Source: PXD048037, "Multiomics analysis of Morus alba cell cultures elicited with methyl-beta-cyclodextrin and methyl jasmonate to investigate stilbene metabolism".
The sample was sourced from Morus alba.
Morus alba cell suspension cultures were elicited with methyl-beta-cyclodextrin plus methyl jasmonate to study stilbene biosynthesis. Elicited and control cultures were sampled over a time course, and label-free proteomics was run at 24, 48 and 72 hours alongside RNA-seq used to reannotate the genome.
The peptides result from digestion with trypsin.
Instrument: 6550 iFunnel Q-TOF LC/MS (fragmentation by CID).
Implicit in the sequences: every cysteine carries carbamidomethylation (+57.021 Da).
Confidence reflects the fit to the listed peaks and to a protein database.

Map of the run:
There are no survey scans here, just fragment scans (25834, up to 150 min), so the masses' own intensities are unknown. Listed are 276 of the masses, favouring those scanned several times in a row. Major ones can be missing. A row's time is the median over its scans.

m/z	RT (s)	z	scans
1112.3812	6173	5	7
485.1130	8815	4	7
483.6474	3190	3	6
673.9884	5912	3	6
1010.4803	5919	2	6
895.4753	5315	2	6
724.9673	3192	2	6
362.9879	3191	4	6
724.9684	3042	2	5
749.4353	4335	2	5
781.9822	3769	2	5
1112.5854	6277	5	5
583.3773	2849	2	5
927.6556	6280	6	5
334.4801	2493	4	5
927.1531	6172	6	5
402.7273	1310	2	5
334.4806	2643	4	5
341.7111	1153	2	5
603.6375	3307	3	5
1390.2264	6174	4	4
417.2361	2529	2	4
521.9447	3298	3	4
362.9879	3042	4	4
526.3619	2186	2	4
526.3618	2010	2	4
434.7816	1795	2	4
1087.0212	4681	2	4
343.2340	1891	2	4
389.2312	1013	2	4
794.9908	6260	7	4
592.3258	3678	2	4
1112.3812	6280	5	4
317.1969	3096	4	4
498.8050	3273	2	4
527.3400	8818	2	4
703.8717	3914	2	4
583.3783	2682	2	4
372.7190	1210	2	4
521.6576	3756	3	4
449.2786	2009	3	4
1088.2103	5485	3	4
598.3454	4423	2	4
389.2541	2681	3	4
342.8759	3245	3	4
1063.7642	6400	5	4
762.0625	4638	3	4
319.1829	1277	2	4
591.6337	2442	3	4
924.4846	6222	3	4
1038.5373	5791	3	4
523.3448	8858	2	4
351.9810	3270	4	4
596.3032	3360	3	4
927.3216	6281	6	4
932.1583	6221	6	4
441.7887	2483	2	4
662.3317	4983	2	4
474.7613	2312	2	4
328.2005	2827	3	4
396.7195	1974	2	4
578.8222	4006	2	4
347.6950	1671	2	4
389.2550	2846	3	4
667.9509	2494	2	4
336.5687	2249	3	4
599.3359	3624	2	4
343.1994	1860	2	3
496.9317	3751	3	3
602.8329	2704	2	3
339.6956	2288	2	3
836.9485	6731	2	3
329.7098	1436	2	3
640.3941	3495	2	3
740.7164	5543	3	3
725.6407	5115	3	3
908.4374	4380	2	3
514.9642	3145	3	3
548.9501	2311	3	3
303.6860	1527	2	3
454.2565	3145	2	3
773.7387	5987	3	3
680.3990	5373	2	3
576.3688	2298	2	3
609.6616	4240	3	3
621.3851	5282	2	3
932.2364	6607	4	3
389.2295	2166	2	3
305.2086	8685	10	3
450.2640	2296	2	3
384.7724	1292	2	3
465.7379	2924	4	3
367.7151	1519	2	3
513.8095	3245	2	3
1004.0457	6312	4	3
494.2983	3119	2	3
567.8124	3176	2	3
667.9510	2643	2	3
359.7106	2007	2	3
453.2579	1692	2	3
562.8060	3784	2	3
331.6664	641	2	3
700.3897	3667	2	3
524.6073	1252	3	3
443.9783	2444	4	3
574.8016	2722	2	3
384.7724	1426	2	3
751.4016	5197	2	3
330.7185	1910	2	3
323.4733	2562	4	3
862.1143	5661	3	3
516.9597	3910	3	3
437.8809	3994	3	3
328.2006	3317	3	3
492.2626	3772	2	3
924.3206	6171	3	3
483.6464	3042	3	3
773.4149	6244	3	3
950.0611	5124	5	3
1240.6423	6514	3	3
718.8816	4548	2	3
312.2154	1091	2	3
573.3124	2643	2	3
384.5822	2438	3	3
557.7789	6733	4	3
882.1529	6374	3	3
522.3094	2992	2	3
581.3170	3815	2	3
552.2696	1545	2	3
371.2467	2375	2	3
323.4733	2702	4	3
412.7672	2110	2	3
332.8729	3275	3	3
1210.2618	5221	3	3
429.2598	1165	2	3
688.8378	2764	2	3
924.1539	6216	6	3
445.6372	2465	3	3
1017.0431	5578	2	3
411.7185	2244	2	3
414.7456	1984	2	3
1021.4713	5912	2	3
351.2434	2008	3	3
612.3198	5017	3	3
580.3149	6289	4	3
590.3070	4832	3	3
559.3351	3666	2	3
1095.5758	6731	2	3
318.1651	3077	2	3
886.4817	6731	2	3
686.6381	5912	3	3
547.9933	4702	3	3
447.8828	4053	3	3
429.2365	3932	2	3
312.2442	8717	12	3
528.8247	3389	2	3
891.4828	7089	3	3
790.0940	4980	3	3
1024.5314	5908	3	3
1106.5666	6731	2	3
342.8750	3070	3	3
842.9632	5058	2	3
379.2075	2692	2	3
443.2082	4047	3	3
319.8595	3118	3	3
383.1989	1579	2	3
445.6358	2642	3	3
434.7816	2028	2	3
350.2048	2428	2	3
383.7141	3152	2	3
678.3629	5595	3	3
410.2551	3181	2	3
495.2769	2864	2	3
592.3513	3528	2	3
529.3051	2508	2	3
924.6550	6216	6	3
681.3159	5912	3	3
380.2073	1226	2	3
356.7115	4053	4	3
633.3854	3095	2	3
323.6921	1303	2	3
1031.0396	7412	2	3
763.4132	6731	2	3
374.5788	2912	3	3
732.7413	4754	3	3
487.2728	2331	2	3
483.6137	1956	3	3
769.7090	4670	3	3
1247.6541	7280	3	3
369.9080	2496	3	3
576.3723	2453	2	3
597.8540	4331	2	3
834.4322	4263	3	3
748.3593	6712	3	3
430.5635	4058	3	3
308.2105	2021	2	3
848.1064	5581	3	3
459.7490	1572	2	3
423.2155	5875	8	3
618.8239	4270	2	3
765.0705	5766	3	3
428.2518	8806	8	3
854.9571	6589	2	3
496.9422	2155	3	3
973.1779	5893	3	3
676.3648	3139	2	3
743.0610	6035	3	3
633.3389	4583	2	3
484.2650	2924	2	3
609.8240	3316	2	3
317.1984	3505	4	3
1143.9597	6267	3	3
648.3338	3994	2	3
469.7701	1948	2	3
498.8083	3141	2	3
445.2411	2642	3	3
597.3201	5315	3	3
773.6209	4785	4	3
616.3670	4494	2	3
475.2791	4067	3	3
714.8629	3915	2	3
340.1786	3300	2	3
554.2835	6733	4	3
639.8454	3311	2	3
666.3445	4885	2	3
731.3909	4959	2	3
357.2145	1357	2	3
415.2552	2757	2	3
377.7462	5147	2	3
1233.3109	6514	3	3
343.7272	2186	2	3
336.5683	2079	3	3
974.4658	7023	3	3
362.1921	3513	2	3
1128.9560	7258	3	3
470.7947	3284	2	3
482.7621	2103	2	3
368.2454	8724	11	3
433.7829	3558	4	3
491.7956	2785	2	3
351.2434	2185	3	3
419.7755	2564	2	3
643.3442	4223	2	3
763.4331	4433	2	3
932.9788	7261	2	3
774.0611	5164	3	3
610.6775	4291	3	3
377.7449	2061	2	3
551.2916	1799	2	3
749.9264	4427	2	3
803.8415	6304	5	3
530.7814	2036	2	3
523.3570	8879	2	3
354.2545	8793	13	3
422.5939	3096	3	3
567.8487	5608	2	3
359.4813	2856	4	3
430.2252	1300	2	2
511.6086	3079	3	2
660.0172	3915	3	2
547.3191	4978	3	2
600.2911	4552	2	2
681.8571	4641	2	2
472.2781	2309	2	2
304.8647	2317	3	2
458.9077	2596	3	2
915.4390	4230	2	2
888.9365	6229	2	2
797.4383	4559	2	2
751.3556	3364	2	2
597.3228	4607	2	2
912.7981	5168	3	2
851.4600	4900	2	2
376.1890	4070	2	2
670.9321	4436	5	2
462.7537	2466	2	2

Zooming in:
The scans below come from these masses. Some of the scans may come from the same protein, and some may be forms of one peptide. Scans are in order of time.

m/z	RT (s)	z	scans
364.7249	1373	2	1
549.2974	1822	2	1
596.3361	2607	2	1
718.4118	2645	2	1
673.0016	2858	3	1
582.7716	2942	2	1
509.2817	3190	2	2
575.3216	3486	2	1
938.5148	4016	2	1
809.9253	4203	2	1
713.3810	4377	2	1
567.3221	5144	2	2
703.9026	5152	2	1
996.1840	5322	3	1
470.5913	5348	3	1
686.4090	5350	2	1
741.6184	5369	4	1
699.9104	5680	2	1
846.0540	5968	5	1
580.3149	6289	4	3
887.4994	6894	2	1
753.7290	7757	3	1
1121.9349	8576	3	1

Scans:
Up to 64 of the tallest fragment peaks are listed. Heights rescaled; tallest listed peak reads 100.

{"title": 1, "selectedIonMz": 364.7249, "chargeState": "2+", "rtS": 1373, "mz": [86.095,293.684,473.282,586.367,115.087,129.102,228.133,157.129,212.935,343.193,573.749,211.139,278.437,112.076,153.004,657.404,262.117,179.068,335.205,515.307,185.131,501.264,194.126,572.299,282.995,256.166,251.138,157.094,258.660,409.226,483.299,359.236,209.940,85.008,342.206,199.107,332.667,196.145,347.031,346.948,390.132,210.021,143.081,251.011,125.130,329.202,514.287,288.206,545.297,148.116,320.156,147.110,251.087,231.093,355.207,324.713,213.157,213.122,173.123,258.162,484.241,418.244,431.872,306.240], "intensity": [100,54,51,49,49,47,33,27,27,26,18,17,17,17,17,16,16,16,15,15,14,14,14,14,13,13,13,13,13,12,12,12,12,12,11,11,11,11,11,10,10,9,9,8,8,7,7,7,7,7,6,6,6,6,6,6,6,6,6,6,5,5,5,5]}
Candidate: AAINAIR, 90%
From: 12-oxophytodienoate reductase 3 (L484_027367, W9R693, Morus notabilis)
Explained peaks: 288.206 -> y2 | 359.236 -> y3 | 473.282 -> y4 | 586.367 -> y5 | 293.684 -> y5(2+) | 657.404 -> y6 | 329.202 -> y6(2+) | 143.081 -> b2 | 256.166 -> b3 | 115.087 -> a2 | 86.095 -> Imm-L/I

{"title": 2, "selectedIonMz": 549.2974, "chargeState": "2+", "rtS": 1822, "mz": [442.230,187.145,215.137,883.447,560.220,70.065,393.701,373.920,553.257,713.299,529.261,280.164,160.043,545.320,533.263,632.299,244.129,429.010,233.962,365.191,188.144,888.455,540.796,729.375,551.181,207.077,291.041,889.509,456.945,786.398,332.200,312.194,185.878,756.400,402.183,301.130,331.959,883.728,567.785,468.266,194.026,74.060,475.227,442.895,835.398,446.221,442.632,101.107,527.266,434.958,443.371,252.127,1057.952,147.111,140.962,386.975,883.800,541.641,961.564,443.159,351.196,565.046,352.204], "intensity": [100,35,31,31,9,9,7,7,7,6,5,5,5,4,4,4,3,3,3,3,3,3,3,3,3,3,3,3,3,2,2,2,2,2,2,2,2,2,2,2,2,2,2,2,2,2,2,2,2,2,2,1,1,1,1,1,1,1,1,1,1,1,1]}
Candidate: TLPGPVSDPSK, 98%
From: Glutamine synthetase (L484_004957, W9SA98, Morus notabilis)
Explained peaks: 147.111 -> y1 | 446.221 -> y4 | 533.263 -> y5 | 729.375 -> y7 | 365.191 -> y7(2+) | 786.398 -> y8 | 393.701 -> y8(2+) | 883.447 -> y9 | 442.230 -> y9(2+) | 215.137 -> b2 | 312.194 -> b3 | 351.196 -> b4-18 | 74.060 -> a1 | 187.145 -> a2 | 553.257 -> internal PGPVSD | 70.065 -> Imm-P | 101.107 -> Imm-K

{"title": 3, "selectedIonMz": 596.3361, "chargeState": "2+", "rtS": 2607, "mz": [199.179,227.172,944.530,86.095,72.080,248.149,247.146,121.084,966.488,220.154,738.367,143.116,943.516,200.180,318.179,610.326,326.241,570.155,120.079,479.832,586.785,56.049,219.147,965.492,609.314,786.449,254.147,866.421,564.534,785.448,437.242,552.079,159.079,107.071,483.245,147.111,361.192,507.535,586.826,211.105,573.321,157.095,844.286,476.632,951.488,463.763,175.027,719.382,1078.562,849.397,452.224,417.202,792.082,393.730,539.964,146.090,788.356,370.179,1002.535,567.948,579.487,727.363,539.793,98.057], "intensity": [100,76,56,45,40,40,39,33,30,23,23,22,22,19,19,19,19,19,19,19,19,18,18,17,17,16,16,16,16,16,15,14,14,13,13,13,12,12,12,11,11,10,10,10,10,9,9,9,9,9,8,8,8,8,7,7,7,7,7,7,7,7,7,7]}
Candidate: ILVQEGIYEK, 99%
From: Succinate-semialdehyde dehydrogenase, mitochondrial (L484_019240, W9QR14, Morus notabilis)
Explained peaks: 147.111 -> y1 | 609.314 -> y5 | 738.367 -> y6 | 866.421 -> y7 | 965.492 -> y8 | 483.245 -> y8(2+) | 1078.562 -> y9 | 539.793 -> y9(2+) | 227.172 -> b2 | 326.241 -> b3 | 849.397 -> y7-17 | 199.179 -> a2 | 72.080 -> Imm-V | 86.095 -> Imm-L/I

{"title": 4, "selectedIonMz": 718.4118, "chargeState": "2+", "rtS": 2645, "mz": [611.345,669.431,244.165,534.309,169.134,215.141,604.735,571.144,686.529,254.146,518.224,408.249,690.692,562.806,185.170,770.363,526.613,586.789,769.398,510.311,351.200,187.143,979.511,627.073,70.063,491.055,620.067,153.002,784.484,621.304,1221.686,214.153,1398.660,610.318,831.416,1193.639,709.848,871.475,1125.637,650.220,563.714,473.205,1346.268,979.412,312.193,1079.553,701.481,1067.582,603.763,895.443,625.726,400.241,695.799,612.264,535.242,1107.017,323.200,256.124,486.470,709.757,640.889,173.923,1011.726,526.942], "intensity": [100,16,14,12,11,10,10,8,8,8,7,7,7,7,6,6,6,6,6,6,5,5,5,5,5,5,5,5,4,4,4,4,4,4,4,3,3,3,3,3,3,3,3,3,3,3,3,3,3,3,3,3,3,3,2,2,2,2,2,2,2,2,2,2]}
Relative to scan 2, this peptide measures about 338.23 Da heavier. Shared peaks include that scan's b2 and b3. Shifted by that mass, divided by the ion's charge: that scan's y5 to 871.475 (y8 here), y7(2+) to 534.309 (y10(2+) here), y9 to 1221.686 (y12 here), y9(2+) to 611.345 (y12(2+) here).
Candidate: TLPGPVSDPSKLPK, 98%
From: Glutamine synthetase (L484_004957, W9SA98, Morus notabilis)
Explained peaks: 244.165 -> y2 | 669.431 -> y6 | 871.475 -> y8 | 534.309 -> y10(2+) | 1221.686 -> y12 | 611.345 -> y12(2+) | 215.141 -> b2 | 312.193 -> b3 | 351.200 -> b4-18 | 187.143 -> a2 | 70.063 -> Imm-P

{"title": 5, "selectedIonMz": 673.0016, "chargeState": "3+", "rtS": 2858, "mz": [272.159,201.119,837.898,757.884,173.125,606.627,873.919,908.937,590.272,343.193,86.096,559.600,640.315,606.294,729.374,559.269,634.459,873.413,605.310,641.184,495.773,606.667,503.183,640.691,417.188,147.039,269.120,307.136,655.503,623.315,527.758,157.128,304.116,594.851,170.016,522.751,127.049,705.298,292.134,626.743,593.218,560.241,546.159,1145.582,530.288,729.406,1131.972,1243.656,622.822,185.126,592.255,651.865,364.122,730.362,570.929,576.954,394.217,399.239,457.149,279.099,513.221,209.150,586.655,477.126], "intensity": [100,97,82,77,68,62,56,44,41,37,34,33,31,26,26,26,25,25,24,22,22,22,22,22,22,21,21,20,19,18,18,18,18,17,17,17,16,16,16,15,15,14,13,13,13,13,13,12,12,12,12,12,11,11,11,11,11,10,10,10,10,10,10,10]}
Candidate: SLAACGDVPVTIKDPGCTR, 90%
From: 3-phosphoshikimate 1-carboxyvinyltransferase (L484_025581, W9RXC5, Morus notabilis)
Explained peaks: 590.272 -> y5 | 705.298 -> y6 | 1243.656 -> y11 | 729.374 -> y13(2+) | 757.884 -> y14(2+) | 837.898 -> y15(2+) | 873.413 -> y16(2+) | 908.937 -> y17(2+) | 606.294 -> y17(3+) | 272.159 -> b3 | 343.193 -> b4 | 560.241 -> b6 | 86.096 -> Imm-L/I

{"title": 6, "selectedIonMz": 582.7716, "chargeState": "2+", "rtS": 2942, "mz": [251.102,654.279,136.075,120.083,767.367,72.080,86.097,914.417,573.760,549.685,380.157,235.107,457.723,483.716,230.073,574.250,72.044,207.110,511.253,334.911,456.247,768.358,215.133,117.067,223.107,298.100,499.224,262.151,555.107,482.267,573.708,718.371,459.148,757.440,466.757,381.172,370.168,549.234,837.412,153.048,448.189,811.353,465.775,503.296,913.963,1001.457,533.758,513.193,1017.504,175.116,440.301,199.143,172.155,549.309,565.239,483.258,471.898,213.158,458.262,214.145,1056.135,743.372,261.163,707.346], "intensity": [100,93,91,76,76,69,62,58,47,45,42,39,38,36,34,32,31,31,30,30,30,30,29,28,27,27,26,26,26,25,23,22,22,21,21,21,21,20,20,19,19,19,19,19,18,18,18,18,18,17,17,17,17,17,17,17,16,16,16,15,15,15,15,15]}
Candidate: YSFLDNYSR, 99%
From: Succinate dehydrogenase subunit 6 (L484_017143, W9QTG2, Morus notabilis)
Explained peaks: 175.116 -> y1 | 262.151 -> y2 | 654.279 -> y5 | 767.367 -> y6 | 457.723 -> y7(2+) | 1001.457 -> y8 | 251.102 -> b2 | 511.253 -> b4 | 380.157 -> b3-18 | 223.107 -> a2 | 483.258 -> a4 | 573.760 -> precursor-18(2+) | 574.250 -> precursor-17(2+) | 86.097 -> Imm-L/I | 120.083 -> Imm-F | 136.075 -> Imm-Y

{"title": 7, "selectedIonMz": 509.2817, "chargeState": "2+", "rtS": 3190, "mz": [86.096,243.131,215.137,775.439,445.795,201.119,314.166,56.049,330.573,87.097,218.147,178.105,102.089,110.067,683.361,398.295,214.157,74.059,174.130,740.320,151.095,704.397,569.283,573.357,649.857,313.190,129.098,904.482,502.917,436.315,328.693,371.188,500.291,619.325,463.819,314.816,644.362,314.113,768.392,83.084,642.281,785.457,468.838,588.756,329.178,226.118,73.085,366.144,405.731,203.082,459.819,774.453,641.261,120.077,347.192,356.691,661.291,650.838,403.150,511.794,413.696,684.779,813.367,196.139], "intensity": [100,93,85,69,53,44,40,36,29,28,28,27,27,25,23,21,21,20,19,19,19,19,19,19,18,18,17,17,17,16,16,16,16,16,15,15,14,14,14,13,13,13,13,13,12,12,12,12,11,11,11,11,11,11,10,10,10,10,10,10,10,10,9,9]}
Candidate: LEAMLLEAK, 90%
From: ER membrane protein complex subunit 2 (L484_006164, W9QKC4, Morus notabilis)
Explained peaks: 218.147 -> y2 | 347.192 -> y3 | 573.357 -> y5 | 704.397 -> y6 | 775.439 -> y7 | 904.482 -> y8 | 243.131 -> b2 | 314.166 -> b3 | 201.119 -> y2-17 | 329.178 -> y3-18 | 215.137 -> a2 | 86.096 -> Imm-L/I

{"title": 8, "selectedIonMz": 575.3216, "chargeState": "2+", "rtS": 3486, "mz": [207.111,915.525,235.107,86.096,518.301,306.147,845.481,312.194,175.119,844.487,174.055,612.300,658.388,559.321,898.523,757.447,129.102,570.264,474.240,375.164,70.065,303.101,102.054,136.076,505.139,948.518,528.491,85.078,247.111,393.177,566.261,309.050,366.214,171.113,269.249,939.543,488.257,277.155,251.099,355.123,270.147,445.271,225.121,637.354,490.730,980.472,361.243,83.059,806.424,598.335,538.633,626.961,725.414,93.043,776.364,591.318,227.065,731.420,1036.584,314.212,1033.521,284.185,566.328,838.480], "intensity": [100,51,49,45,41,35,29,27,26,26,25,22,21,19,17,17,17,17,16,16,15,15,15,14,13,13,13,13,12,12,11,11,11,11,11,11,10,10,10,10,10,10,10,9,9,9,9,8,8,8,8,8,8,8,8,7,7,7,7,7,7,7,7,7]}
Candidate: SFASVVNALNK, 90%
From: Ras GTPase-activating protein-binding protein 1 (L484_026432, W9QNW9, Morus notabilis)
Explained peaks: 445.271 -> y4 | 559.321 -> y5 | 658.388 -> y6 | 757.447 -> y7 | 844.487 -> y8 | 915.525 -> y9 | 235.107 -> b2 | 306.147 -> b3 | 393.177 -> b4 | 591.318 -> b6 | 129.102 -> y1-18 | 375.164 -> b4-18 | 474.240 -> b5-18 | 207.111 -> a2 | 86.096 -> Imm-L/I

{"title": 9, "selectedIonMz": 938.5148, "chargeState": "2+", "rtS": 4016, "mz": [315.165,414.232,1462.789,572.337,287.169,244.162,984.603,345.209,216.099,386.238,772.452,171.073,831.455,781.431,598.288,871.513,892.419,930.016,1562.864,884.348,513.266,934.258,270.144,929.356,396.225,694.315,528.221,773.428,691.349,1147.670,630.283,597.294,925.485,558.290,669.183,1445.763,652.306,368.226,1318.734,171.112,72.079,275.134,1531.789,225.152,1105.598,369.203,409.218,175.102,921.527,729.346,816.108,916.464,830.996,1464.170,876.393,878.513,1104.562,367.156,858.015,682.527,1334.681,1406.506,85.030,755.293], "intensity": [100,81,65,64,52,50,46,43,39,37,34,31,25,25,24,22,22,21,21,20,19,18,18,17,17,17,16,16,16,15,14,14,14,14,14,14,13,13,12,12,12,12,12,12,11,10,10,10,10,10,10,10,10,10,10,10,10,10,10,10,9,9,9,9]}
Candidate: SGAVVGSGNYIVTVGLGTPK, 98%
From: Aspartic proteinase nepenthesin-2 (L484_007149, W9S7C8, Morus notabilis)
Explained peaks: 244.162 -> y2 | 345.209 -> y3 | 572.337 -> y6 | 772.452 -> y8 | 871.513 -> y9 | 984.603 -> y10 | 1147.670 -> y11 | 1318.734 -> y13 | 1462.789 -> y15 | 781.431 -> y16(2+) | 216.099 -> b3 | 315.165 -> b4 | 414.232 -> b5 | 558.290 -> b7 | 729.346 -> b9 | 892.419 -> b10 | 1104.562 -> b12 | 1531.789 -> b17 | 1445.763 -> y15-17 | 396.225 -> b5-18 | 597.294 -> b8-18 | 287.169 -> a4 | 386.238 -> a5 | 930.016 -> precursor-17(2+) | 171.112 -> internal AV | 72.079 -> Imm-V

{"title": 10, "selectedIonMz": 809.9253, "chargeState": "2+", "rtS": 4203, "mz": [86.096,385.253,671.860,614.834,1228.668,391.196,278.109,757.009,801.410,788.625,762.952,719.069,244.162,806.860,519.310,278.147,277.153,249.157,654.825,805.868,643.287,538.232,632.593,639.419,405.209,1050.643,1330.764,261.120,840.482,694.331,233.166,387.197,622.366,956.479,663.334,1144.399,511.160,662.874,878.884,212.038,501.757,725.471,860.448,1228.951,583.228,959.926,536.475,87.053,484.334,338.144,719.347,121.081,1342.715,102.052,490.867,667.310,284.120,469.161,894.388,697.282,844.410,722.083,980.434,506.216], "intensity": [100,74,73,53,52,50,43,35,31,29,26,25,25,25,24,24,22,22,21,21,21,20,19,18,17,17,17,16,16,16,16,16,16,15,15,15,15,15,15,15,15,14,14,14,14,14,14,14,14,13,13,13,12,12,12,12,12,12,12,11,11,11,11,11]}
Candidate: LYNPYQDLQVPIR, 90%
From: Mitochondrial import inner membrane translocase subunit TIM23-1 (L484_013469, W9QE41, Morus notabilis)
Explained peaks: 385.253 -> y3 | 725.471 -> y6 | 840.482 -> y7 | 1228.668 -> y10 | 614.834 -> y10(2+) | 1342.715 -> y11 | 671.860 -> y11(2+) | 277.153 -> b2 | 391.196 -> b3 | 894.388 -> b7 | 663.334 -> y11-17(2+) | 249.157 -> a2 | 801.410 -> precursor-17(2+) | 86.096 -> Imm-L/I

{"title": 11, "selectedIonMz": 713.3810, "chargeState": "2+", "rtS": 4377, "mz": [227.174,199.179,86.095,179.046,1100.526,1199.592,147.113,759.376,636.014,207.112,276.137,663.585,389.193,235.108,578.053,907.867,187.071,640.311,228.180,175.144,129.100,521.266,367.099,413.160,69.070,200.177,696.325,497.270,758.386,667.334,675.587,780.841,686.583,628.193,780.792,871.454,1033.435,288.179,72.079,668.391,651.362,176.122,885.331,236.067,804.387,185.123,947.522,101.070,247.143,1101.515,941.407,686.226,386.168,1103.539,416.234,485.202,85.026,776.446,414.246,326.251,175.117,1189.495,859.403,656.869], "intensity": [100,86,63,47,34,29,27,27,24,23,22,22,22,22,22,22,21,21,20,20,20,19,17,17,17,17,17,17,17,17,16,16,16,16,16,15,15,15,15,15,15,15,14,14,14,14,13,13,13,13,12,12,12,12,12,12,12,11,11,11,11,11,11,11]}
Candidate: LIVDNISYDFVK, 90%
From: Core domain-containing protein (L484_015391, W9RNX2, Morus notabilis)
Explained peaks: 147.113 -> y1 | 871.454 -> y7 | 1100.526 -> y9 | 1199.592 -> y10 | 227.174 -> b2 | 668.391 -> b6 | 651.362 -> b6-17 | 199.179 -> a2 | 72.079 -> Imm-V | 86.095 -> Imm-L/I

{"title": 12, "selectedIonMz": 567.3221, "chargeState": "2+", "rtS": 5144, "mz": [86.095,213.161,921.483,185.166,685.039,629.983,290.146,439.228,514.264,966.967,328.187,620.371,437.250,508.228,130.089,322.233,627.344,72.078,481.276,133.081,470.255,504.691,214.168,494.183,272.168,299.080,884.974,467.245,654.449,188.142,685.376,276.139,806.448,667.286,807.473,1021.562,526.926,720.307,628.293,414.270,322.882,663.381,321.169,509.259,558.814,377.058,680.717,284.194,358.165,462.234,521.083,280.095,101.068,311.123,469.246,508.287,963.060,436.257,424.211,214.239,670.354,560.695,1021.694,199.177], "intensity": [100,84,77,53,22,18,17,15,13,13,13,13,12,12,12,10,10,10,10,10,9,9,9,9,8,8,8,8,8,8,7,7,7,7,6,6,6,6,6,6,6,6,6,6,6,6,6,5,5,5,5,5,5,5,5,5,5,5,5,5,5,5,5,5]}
Candidate: IVDWLAAAFK, 98%
From: Stromal 70 kDa heat shock-related protein (L484_002330, W9R0D5, Morus notabilis)
Explained peaks: 436.257 -> y4 | 620.371 -> y6 | 806.448 -> y7 | 921.483 -> y8 | 213.161 -> b2 | 328.187 -> b3 | 514.264 -> b4 | 627.344 -> b5 | 130.089 -> y1-17 | 185.166 -> a2 | 558.814 -> precursor-17(2+) | 72.078 -> Imm-V | 86.095 -> Imm-L/I

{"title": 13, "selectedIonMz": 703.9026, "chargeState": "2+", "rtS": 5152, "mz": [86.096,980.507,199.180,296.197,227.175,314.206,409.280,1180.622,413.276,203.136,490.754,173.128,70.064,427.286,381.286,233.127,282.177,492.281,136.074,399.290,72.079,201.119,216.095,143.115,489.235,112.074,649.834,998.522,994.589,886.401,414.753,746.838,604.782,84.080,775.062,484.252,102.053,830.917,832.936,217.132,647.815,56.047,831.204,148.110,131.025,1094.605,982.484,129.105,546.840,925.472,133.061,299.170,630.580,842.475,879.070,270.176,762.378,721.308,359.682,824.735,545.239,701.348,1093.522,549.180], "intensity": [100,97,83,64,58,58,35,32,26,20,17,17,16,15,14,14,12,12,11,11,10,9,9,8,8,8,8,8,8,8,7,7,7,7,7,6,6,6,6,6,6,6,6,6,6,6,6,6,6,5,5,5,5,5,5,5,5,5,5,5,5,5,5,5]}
Candidate: LISIPYVEMTLK, 90%
From: 3-phosphoshikimate 1-carboxyvinyltransferase (L484_025581, W9RXC5, Morus notabilis)
Explained peaks: 492.281 -> y4 | 980.507 -> y8 | 490.754 -> y8(2+) | 1180.622 -> y10 | 227.175 -> b2 | 314.206 -> b3 | 427.286 -> b4 | 296.197 -> b3-18 | 409.280 -> b4-18 | 199.180 -> a2 | 489.235 -> internal PYVE | 70.064 -> Imm-P | 72.079 -> Imm-V | 84.080 -> Imm-K-17 | 86.096 -> Imm-L/I | 136.074 -> Imm-Y

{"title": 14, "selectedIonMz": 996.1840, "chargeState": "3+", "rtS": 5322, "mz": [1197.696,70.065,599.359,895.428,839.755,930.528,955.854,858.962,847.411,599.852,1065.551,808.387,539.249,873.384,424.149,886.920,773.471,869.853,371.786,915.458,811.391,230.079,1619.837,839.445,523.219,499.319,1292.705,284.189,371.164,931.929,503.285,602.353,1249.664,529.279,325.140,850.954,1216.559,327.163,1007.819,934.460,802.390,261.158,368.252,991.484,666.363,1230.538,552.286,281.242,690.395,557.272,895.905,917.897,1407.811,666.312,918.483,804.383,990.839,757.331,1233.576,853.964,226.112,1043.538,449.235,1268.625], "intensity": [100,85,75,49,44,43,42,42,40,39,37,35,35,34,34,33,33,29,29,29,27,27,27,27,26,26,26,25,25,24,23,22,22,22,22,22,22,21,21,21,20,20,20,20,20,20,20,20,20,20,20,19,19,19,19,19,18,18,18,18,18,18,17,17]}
Candidate: FIEVFKDQNFPPGSSILFTQSPTGSLK with an M+2 precursor, 80%
From: Chalcone-flavonone isomerase family protein (CHI, I4CHN2, Morus alba), if the peptide is right
Explained peaks: 602.353 -> y6 | 918.483 -> y9 | 1065.551 -> y10 | 1619.837 -> y16 | 858.962 -> y17(2+) | 261.158 -> b2 | 1268.625 -> b10 | 847.411 -> b15(2+) | 552.286 -> b9-18(2+) | 895.428 -> b16-17(2+) | 70.065 -> Imm-P

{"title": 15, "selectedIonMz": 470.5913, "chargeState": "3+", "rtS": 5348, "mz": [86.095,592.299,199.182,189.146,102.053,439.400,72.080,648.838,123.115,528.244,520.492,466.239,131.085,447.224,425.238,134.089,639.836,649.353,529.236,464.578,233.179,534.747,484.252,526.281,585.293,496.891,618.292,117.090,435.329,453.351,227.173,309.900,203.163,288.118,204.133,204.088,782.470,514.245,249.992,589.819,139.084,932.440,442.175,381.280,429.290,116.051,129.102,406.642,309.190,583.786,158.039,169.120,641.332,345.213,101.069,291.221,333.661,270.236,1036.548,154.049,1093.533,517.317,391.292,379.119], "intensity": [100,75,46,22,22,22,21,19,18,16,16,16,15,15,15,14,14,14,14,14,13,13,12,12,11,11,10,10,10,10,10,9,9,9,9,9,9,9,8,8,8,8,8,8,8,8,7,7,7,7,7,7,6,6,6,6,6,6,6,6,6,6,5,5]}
Candidate: unknown

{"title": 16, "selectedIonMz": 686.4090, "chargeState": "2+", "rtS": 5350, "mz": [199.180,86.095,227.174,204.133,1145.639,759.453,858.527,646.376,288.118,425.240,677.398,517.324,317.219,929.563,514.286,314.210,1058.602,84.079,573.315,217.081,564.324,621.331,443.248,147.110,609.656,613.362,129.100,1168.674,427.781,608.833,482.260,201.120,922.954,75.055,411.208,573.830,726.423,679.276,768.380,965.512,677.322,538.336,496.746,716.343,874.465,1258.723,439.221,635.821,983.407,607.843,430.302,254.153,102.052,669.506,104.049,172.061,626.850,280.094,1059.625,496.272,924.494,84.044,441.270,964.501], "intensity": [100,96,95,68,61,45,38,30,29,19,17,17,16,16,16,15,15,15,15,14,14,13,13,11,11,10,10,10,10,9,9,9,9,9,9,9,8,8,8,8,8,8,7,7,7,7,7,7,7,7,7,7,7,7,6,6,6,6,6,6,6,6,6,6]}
Candidate: LLSEAVLESIIGK, 99%
From: Chalcone-flavonone isomerase family protein (CHI, I4CHN2, Morus alba)
Explained peaks: 147.110 -> y1 | 204.133 -> y2 | 317.219 -> y3 | 430.302 -> y4 | 517.324 -> y5 | 646.376 -> y6 | 759.453 -> y7 | 858.527 -> y8 | 929.563 -> y9 | 1058.602 -> y10 | 1145.639 -> y11 | 573.315 -> y11(2+) | 1258.723 -> y12 | 227.174 -> b2 | 314.210 -> b3 | 443.248 -> b4 | 514.286 -> b5 | 613.362 -> b6 | 1168.674 -> b11 | 129.100 -> y1-18 | 564.324 -> y11-18(2+) | 425.240 -> b4-18 | 496.272 -> b5-18 | 924.494 -> b9-18 | 199.180 -> a2 | 677.398 -> precursor-18(2+) | 217.081 -> internal SE | 288.118 -> internal SEA | 84.044 -> Imm-E-18 | 86.095 -> Imm-L/I

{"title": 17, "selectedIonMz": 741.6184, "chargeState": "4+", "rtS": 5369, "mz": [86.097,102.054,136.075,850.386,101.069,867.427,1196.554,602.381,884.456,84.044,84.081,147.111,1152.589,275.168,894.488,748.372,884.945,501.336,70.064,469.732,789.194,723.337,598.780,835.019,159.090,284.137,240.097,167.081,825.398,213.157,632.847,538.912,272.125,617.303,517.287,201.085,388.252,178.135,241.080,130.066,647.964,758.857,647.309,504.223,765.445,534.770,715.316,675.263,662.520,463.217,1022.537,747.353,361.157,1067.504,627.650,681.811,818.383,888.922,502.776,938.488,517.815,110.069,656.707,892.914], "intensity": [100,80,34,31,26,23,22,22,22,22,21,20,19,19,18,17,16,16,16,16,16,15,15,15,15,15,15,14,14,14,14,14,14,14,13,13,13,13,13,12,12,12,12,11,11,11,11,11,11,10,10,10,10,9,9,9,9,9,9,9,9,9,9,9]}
Candidate: IFSHPDVAAEEPWYGIEQEYTLLQK, 99%
From: Glutamine synthetase (L484_004957, W9SA98, Morus notabilis)
Explained peaks: 147.111 -> y1 | 275.168 -> y2 | 388.252 -> y3 | 501.336 -> y4 | 602.381 -> y5 | 765.445 -> y6 | 894.488 -> y7 | 1022.537 -> y8 | 632.847 -> y10(2+) | 884.456 -> y14(2+) | 867.427 -> b8 | 938.488 -> b9 | 469.732 -> b9(2+) | 1067.504 -> b10 | 1196.554 -> b11 | 598.780 -> b11(2+) | 647.309 -> b12(2+) | 850.386 -> b15(2+) | 502.776 -> y8-18(2+) | 201.085 -> internal AE | 272.125 -> internal AAE | 284.137 -> internal PW | 463.217 -> internal YGIE | 504.223 -> internal PWYG | 617.303 -> internal PWYGI | 70.064 -> Imm-P | 84.044 -> Imm-E-18 | 84.081 -> Imm-K-17 | 86.097 -> Imm-L/I | 101.069 -> Imm-Q | 102.054 -> Imm-E | 110.069 -> Imm-H | 136.075 -> Imm-Y | 159.090 -> Imm-W

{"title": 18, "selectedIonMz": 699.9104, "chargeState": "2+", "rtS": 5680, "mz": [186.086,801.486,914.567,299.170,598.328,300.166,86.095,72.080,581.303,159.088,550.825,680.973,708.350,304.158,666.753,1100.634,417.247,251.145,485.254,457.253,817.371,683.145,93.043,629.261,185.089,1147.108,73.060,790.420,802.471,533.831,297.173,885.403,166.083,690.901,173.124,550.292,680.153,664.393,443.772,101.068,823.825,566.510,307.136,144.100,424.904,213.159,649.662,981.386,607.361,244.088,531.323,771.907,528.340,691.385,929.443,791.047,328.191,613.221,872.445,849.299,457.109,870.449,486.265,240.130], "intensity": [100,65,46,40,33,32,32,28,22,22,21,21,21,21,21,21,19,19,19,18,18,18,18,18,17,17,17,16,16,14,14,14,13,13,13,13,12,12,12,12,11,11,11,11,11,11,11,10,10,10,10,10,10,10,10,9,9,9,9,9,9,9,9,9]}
Candidate: ANIWLGTLLLER, 99%
From: CobW C-terminal domain-containing protein (L484_025717, W9R3X1, Morus notabilis)
Explained peaks: 304.158 -> y2 | 417.247 -> y3 | 801.486 -> y7 | 914.567 -> y8 | 1100.634 -> y9 | 550.825 -> y9(2+) | 607.361 -> y10(2+) | 664.393 -> y11(2+) | 186.086 -> b2 | 299.170 -> b3 | 485.254 -> b4 | 598.328 -> b5 | 581.303 -> b5-17 | 457.253 -> a4 | 690.901 -> precursor-18(2+) | 691.385 -> precursor-17(2+) | 86.095 -> Imm-L/I

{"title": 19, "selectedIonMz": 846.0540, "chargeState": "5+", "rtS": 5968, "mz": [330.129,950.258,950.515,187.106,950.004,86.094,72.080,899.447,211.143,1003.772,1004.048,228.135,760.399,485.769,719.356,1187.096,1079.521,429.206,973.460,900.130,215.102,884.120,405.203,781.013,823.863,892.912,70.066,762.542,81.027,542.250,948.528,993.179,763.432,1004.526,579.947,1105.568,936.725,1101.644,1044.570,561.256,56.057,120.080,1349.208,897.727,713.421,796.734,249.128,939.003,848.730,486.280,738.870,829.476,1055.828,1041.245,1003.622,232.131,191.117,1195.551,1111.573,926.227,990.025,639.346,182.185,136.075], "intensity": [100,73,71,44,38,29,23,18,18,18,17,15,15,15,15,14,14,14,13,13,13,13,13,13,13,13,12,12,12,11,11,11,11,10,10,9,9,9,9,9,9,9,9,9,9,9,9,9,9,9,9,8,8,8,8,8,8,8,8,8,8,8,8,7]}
Candidate: unassigned

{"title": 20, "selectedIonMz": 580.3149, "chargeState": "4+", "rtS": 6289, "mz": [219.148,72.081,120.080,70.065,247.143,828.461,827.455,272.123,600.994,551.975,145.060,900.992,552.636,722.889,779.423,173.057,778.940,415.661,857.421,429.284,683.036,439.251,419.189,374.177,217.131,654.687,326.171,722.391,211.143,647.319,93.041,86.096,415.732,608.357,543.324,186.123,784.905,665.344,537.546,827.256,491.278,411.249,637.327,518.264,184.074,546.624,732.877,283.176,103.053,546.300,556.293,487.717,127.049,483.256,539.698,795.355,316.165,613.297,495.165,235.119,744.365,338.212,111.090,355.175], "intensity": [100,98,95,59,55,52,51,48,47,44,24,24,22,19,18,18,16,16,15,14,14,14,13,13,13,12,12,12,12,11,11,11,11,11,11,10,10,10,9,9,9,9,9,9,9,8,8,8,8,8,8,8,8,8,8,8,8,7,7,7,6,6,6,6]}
Candidate: none found

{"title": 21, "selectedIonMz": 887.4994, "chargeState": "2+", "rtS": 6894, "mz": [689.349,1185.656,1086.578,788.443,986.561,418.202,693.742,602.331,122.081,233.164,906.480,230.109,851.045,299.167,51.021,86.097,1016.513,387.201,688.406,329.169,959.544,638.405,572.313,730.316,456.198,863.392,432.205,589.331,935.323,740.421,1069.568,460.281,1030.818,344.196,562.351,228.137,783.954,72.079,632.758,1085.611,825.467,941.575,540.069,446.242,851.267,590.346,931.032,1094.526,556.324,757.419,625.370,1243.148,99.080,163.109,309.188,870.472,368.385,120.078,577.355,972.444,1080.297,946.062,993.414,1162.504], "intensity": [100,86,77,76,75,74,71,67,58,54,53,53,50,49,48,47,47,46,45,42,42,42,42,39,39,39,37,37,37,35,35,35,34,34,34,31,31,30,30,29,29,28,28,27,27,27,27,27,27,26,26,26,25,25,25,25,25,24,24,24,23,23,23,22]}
Candidate: FLTQVVQAVVSAIGADR, 90%
From: 12-oxophytodienoate reductase 3 (L484_027367, W9R693, Morus notabilis)
Explained peaks: 418.202 -> y4 | 602.331 -> y6 | 689.349 -> y7 | 1086.578 -> y11 | 1185.656 -> y12 | 757.419 -> y15(2+) | 589.331 -> b5 | 688.406 -> b6 | 986.561 -> b9 | 1085.611 -> b10 | 1069.568 -> y11-17 | 344.196 -> b3-18 | 572.313 -> b5-17 | 870.472 -> b8-17 | 233.164 -> a2 | 72.079 -> Imm-V | 86.097 -> Imm-L/I | 120.078 -> Imm-F

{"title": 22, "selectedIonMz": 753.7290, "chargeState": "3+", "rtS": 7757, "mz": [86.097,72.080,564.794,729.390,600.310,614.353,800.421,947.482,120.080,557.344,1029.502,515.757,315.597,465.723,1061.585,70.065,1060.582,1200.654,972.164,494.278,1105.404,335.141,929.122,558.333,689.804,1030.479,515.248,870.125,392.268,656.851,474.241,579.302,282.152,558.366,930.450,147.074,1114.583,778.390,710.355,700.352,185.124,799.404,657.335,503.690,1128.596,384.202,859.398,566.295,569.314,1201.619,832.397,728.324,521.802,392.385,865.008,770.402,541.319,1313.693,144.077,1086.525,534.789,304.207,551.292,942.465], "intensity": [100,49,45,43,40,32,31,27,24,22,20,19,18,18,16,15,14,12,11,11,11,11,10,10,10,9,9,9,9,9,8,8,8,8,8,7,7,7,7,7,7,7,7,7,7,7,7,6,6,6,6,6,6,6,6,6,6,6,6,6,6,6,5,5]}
Candidate: MPDVAMTLAVVALFADGPTAIR, 90%
From: 3-phosphoshikimate 1-carboxyvinyltransferase (L484_025581, W9RXC5, Morus notabilis)
Explained peaks: 557.344 -> y5 | 614.353 -> y6 | 729.390 -> y7 | 800.421 -> y8 | 947.482 -> y9 | 1060.582 -> y10 | 859.398 -> b8 | 930.450 -> b9 | 1029.502 -> b10 | 1128.596 -> b11 | 1114.583 -> y11-17 | 728.324 -> b7-18 | 70.065 -> Imm-P | 72.080 -> Imm-V | 86.097 -> Imm-L/I | 120.080 -> Imm-F | 1061.585 -> y10 13C

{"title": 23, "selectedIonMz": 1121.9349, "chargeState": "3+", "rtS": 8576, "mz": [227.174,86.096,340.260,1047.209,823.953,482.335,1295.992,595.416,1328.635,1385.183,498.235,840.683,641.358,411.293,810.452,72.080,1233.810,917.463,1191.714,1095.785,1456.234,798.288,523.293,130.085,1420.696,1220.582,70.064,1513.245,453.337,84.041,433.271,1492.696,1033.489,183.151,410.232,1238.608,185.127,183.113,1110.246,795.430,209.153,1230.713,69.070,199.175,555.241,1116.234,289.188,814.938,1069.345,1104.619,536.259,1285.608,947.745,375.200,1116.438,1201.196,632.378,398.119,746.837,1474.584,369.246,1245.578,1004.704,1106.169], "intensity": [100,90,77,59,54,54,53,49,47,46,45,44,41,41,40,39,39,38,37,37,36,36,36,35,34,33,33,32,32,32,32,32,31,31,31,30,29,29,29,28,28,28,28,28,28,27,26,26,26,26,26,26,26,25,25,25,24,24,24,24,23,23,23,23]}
Candidate: ILLLAALSEGTTVLDNLLDSEDIHYMLGALK, carrying a sodium ion in place of a proton (+21.982 Da) at an undetermined site, 40%
From: 3-phosphoshikimate 1-carboxyvinyltransferase (L484_025581, W9RXC5, Morus notabilis), if the peptide is right
Explained peaks: 632.378 -> y6 | 795.430 -> y7 | 523.293 -> y9(2+) | 1220.582 -> y22(2+) | 1328.635 -> y24(2+) | 1385.183 -> y25(2+) | 1420.696 -> y26(2+) | 1456.234 -> y27(2+) | 227.174 -> b2 | 340.260 -> b3 | 453.337 -> b4 | 595.416 -> b6 | 130.085 -> y1-17 | 1116.234 -> precursor-17(3+) | 369.246 -> internal LLAA | 411.293 -> internal LLLA | 72.080 -> Imm-V | 86.096 -> Imm-L/I

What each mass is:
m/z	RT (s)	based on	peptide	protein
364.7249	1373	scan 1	AAINAIR	12-oxophytodienoate reductase 3 (W9R693)
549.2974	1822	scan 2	TLPGPVSDPSK	Glutamine synthetase (W9SA98)
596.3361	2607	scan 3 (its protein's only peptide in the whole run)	ILVQEGIYEK	Succinate-semialdehyde dehydrogenase, mitochondrial (W9QR14) (rests on one peptide)
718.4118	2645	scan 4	TLPGPVSDPSKLPK	Glutamine synthetase (W9SA98)
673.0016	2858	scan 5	SLAACGDVPVTIKDPGCTR	3-phosphoshikimate 1-carboxyvinyltransferase (W9RXC5)
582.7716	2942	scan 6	YSFLDNYSR	Succinate dehydrogenase subunit 6 (W9QTG2)
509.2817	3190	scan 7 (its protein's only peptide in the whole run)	LEAMLLEAK	ER membrane protein complex subunit 2 (W9QKC4) (rests on one peptide)
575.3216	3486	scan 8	SFASVVNALNK	Ras GTPase-activating protein-binding protein 1 (W9QNW9)
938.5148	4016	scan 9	SGAVVGSGNYIVTVGLGTPK	Aspartic proteinase nepenthesin-2 (W9S7C8)
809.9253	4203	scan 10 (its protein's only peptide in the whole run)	LYNPYQDLQVPIR	Mitochondrial import inner membrane translocase subunit TIM23-1 (W9QE41) (rests on one peptide)
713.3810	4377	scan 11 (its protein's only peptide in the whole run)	LIVDNISYDFVK	Core domain-containing protein (W9RNX2) (rests on one peptide)
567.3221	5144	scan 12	IVDWLAAAFK	Stromal 70 kDa heat shock-related protein (W9R0D5)
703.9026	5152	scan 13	LISIPYVEMTLK	3-phosphoshikimate 1-carboxyvinyltransferase (W9RXC5)
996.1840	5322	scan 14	FIEVFKDQNFPPGSSILFTQSPTGSLK with an M+2 precursor (uncertain)	CHI, if the peptide is right
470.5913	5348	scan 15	unassigned	-
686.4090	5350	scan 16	LLSEAVLESIIGK	CHI
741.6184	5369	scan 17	IFSHPDVAAEEPWYGIEQEYTLLQK	Glutamine synthetase (W9SA98)
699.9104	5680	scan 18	ANIWLGTLLLER	CobW C-terminal domain-containing protein (W9R3X1)
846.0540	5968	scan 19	unassigned	-
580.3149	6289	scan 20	unassigned	-
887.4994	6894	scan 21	FLTQVVQAVVSAIGADR	12-oxophytodienoate reductase 3 (W9R693)
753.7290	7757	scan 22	MPDVAMTLAVVALFADGPTAIR	3-phosphoshikimate 1-carboxyvinyltransferase (W9RXC5)
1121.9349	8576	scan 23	ILLLAALSEGTTVLDNLLDSEDIHYMLGALK, carrying a sodium ion in place of a proton (+21.982 Da) at an undetermined site (only a guess)	3-phosphoshikimate 1-carboxyvinyltransferase (W9RXC5), if the peptide is right

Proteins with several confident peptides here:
- Scans 1 and 21: 2 peptides of 12-oxophytodienoate reductase 3 (L484_027367, W9R693, Morus notabilis). These scans cover residues 170-176 and 217-233 of its 391 residues.
- Scans 2, 4 and 17: 3 peptides of Glutamine synthetase (L484_004957, W9SA98, Morus notabilis). These scans cover residues 39-52 and 113-137 of its 356 residues.
- Scans 5, 13 and 22: 3 peptides of 3-phosphoshikimate 1-carboxyvinyltransferase (L484_025581, W9RXC5, Morus notabilis). These scans cover residues 285-296, 410-431 and 491-509 of its 525 residues. Scan 23 may belong here too.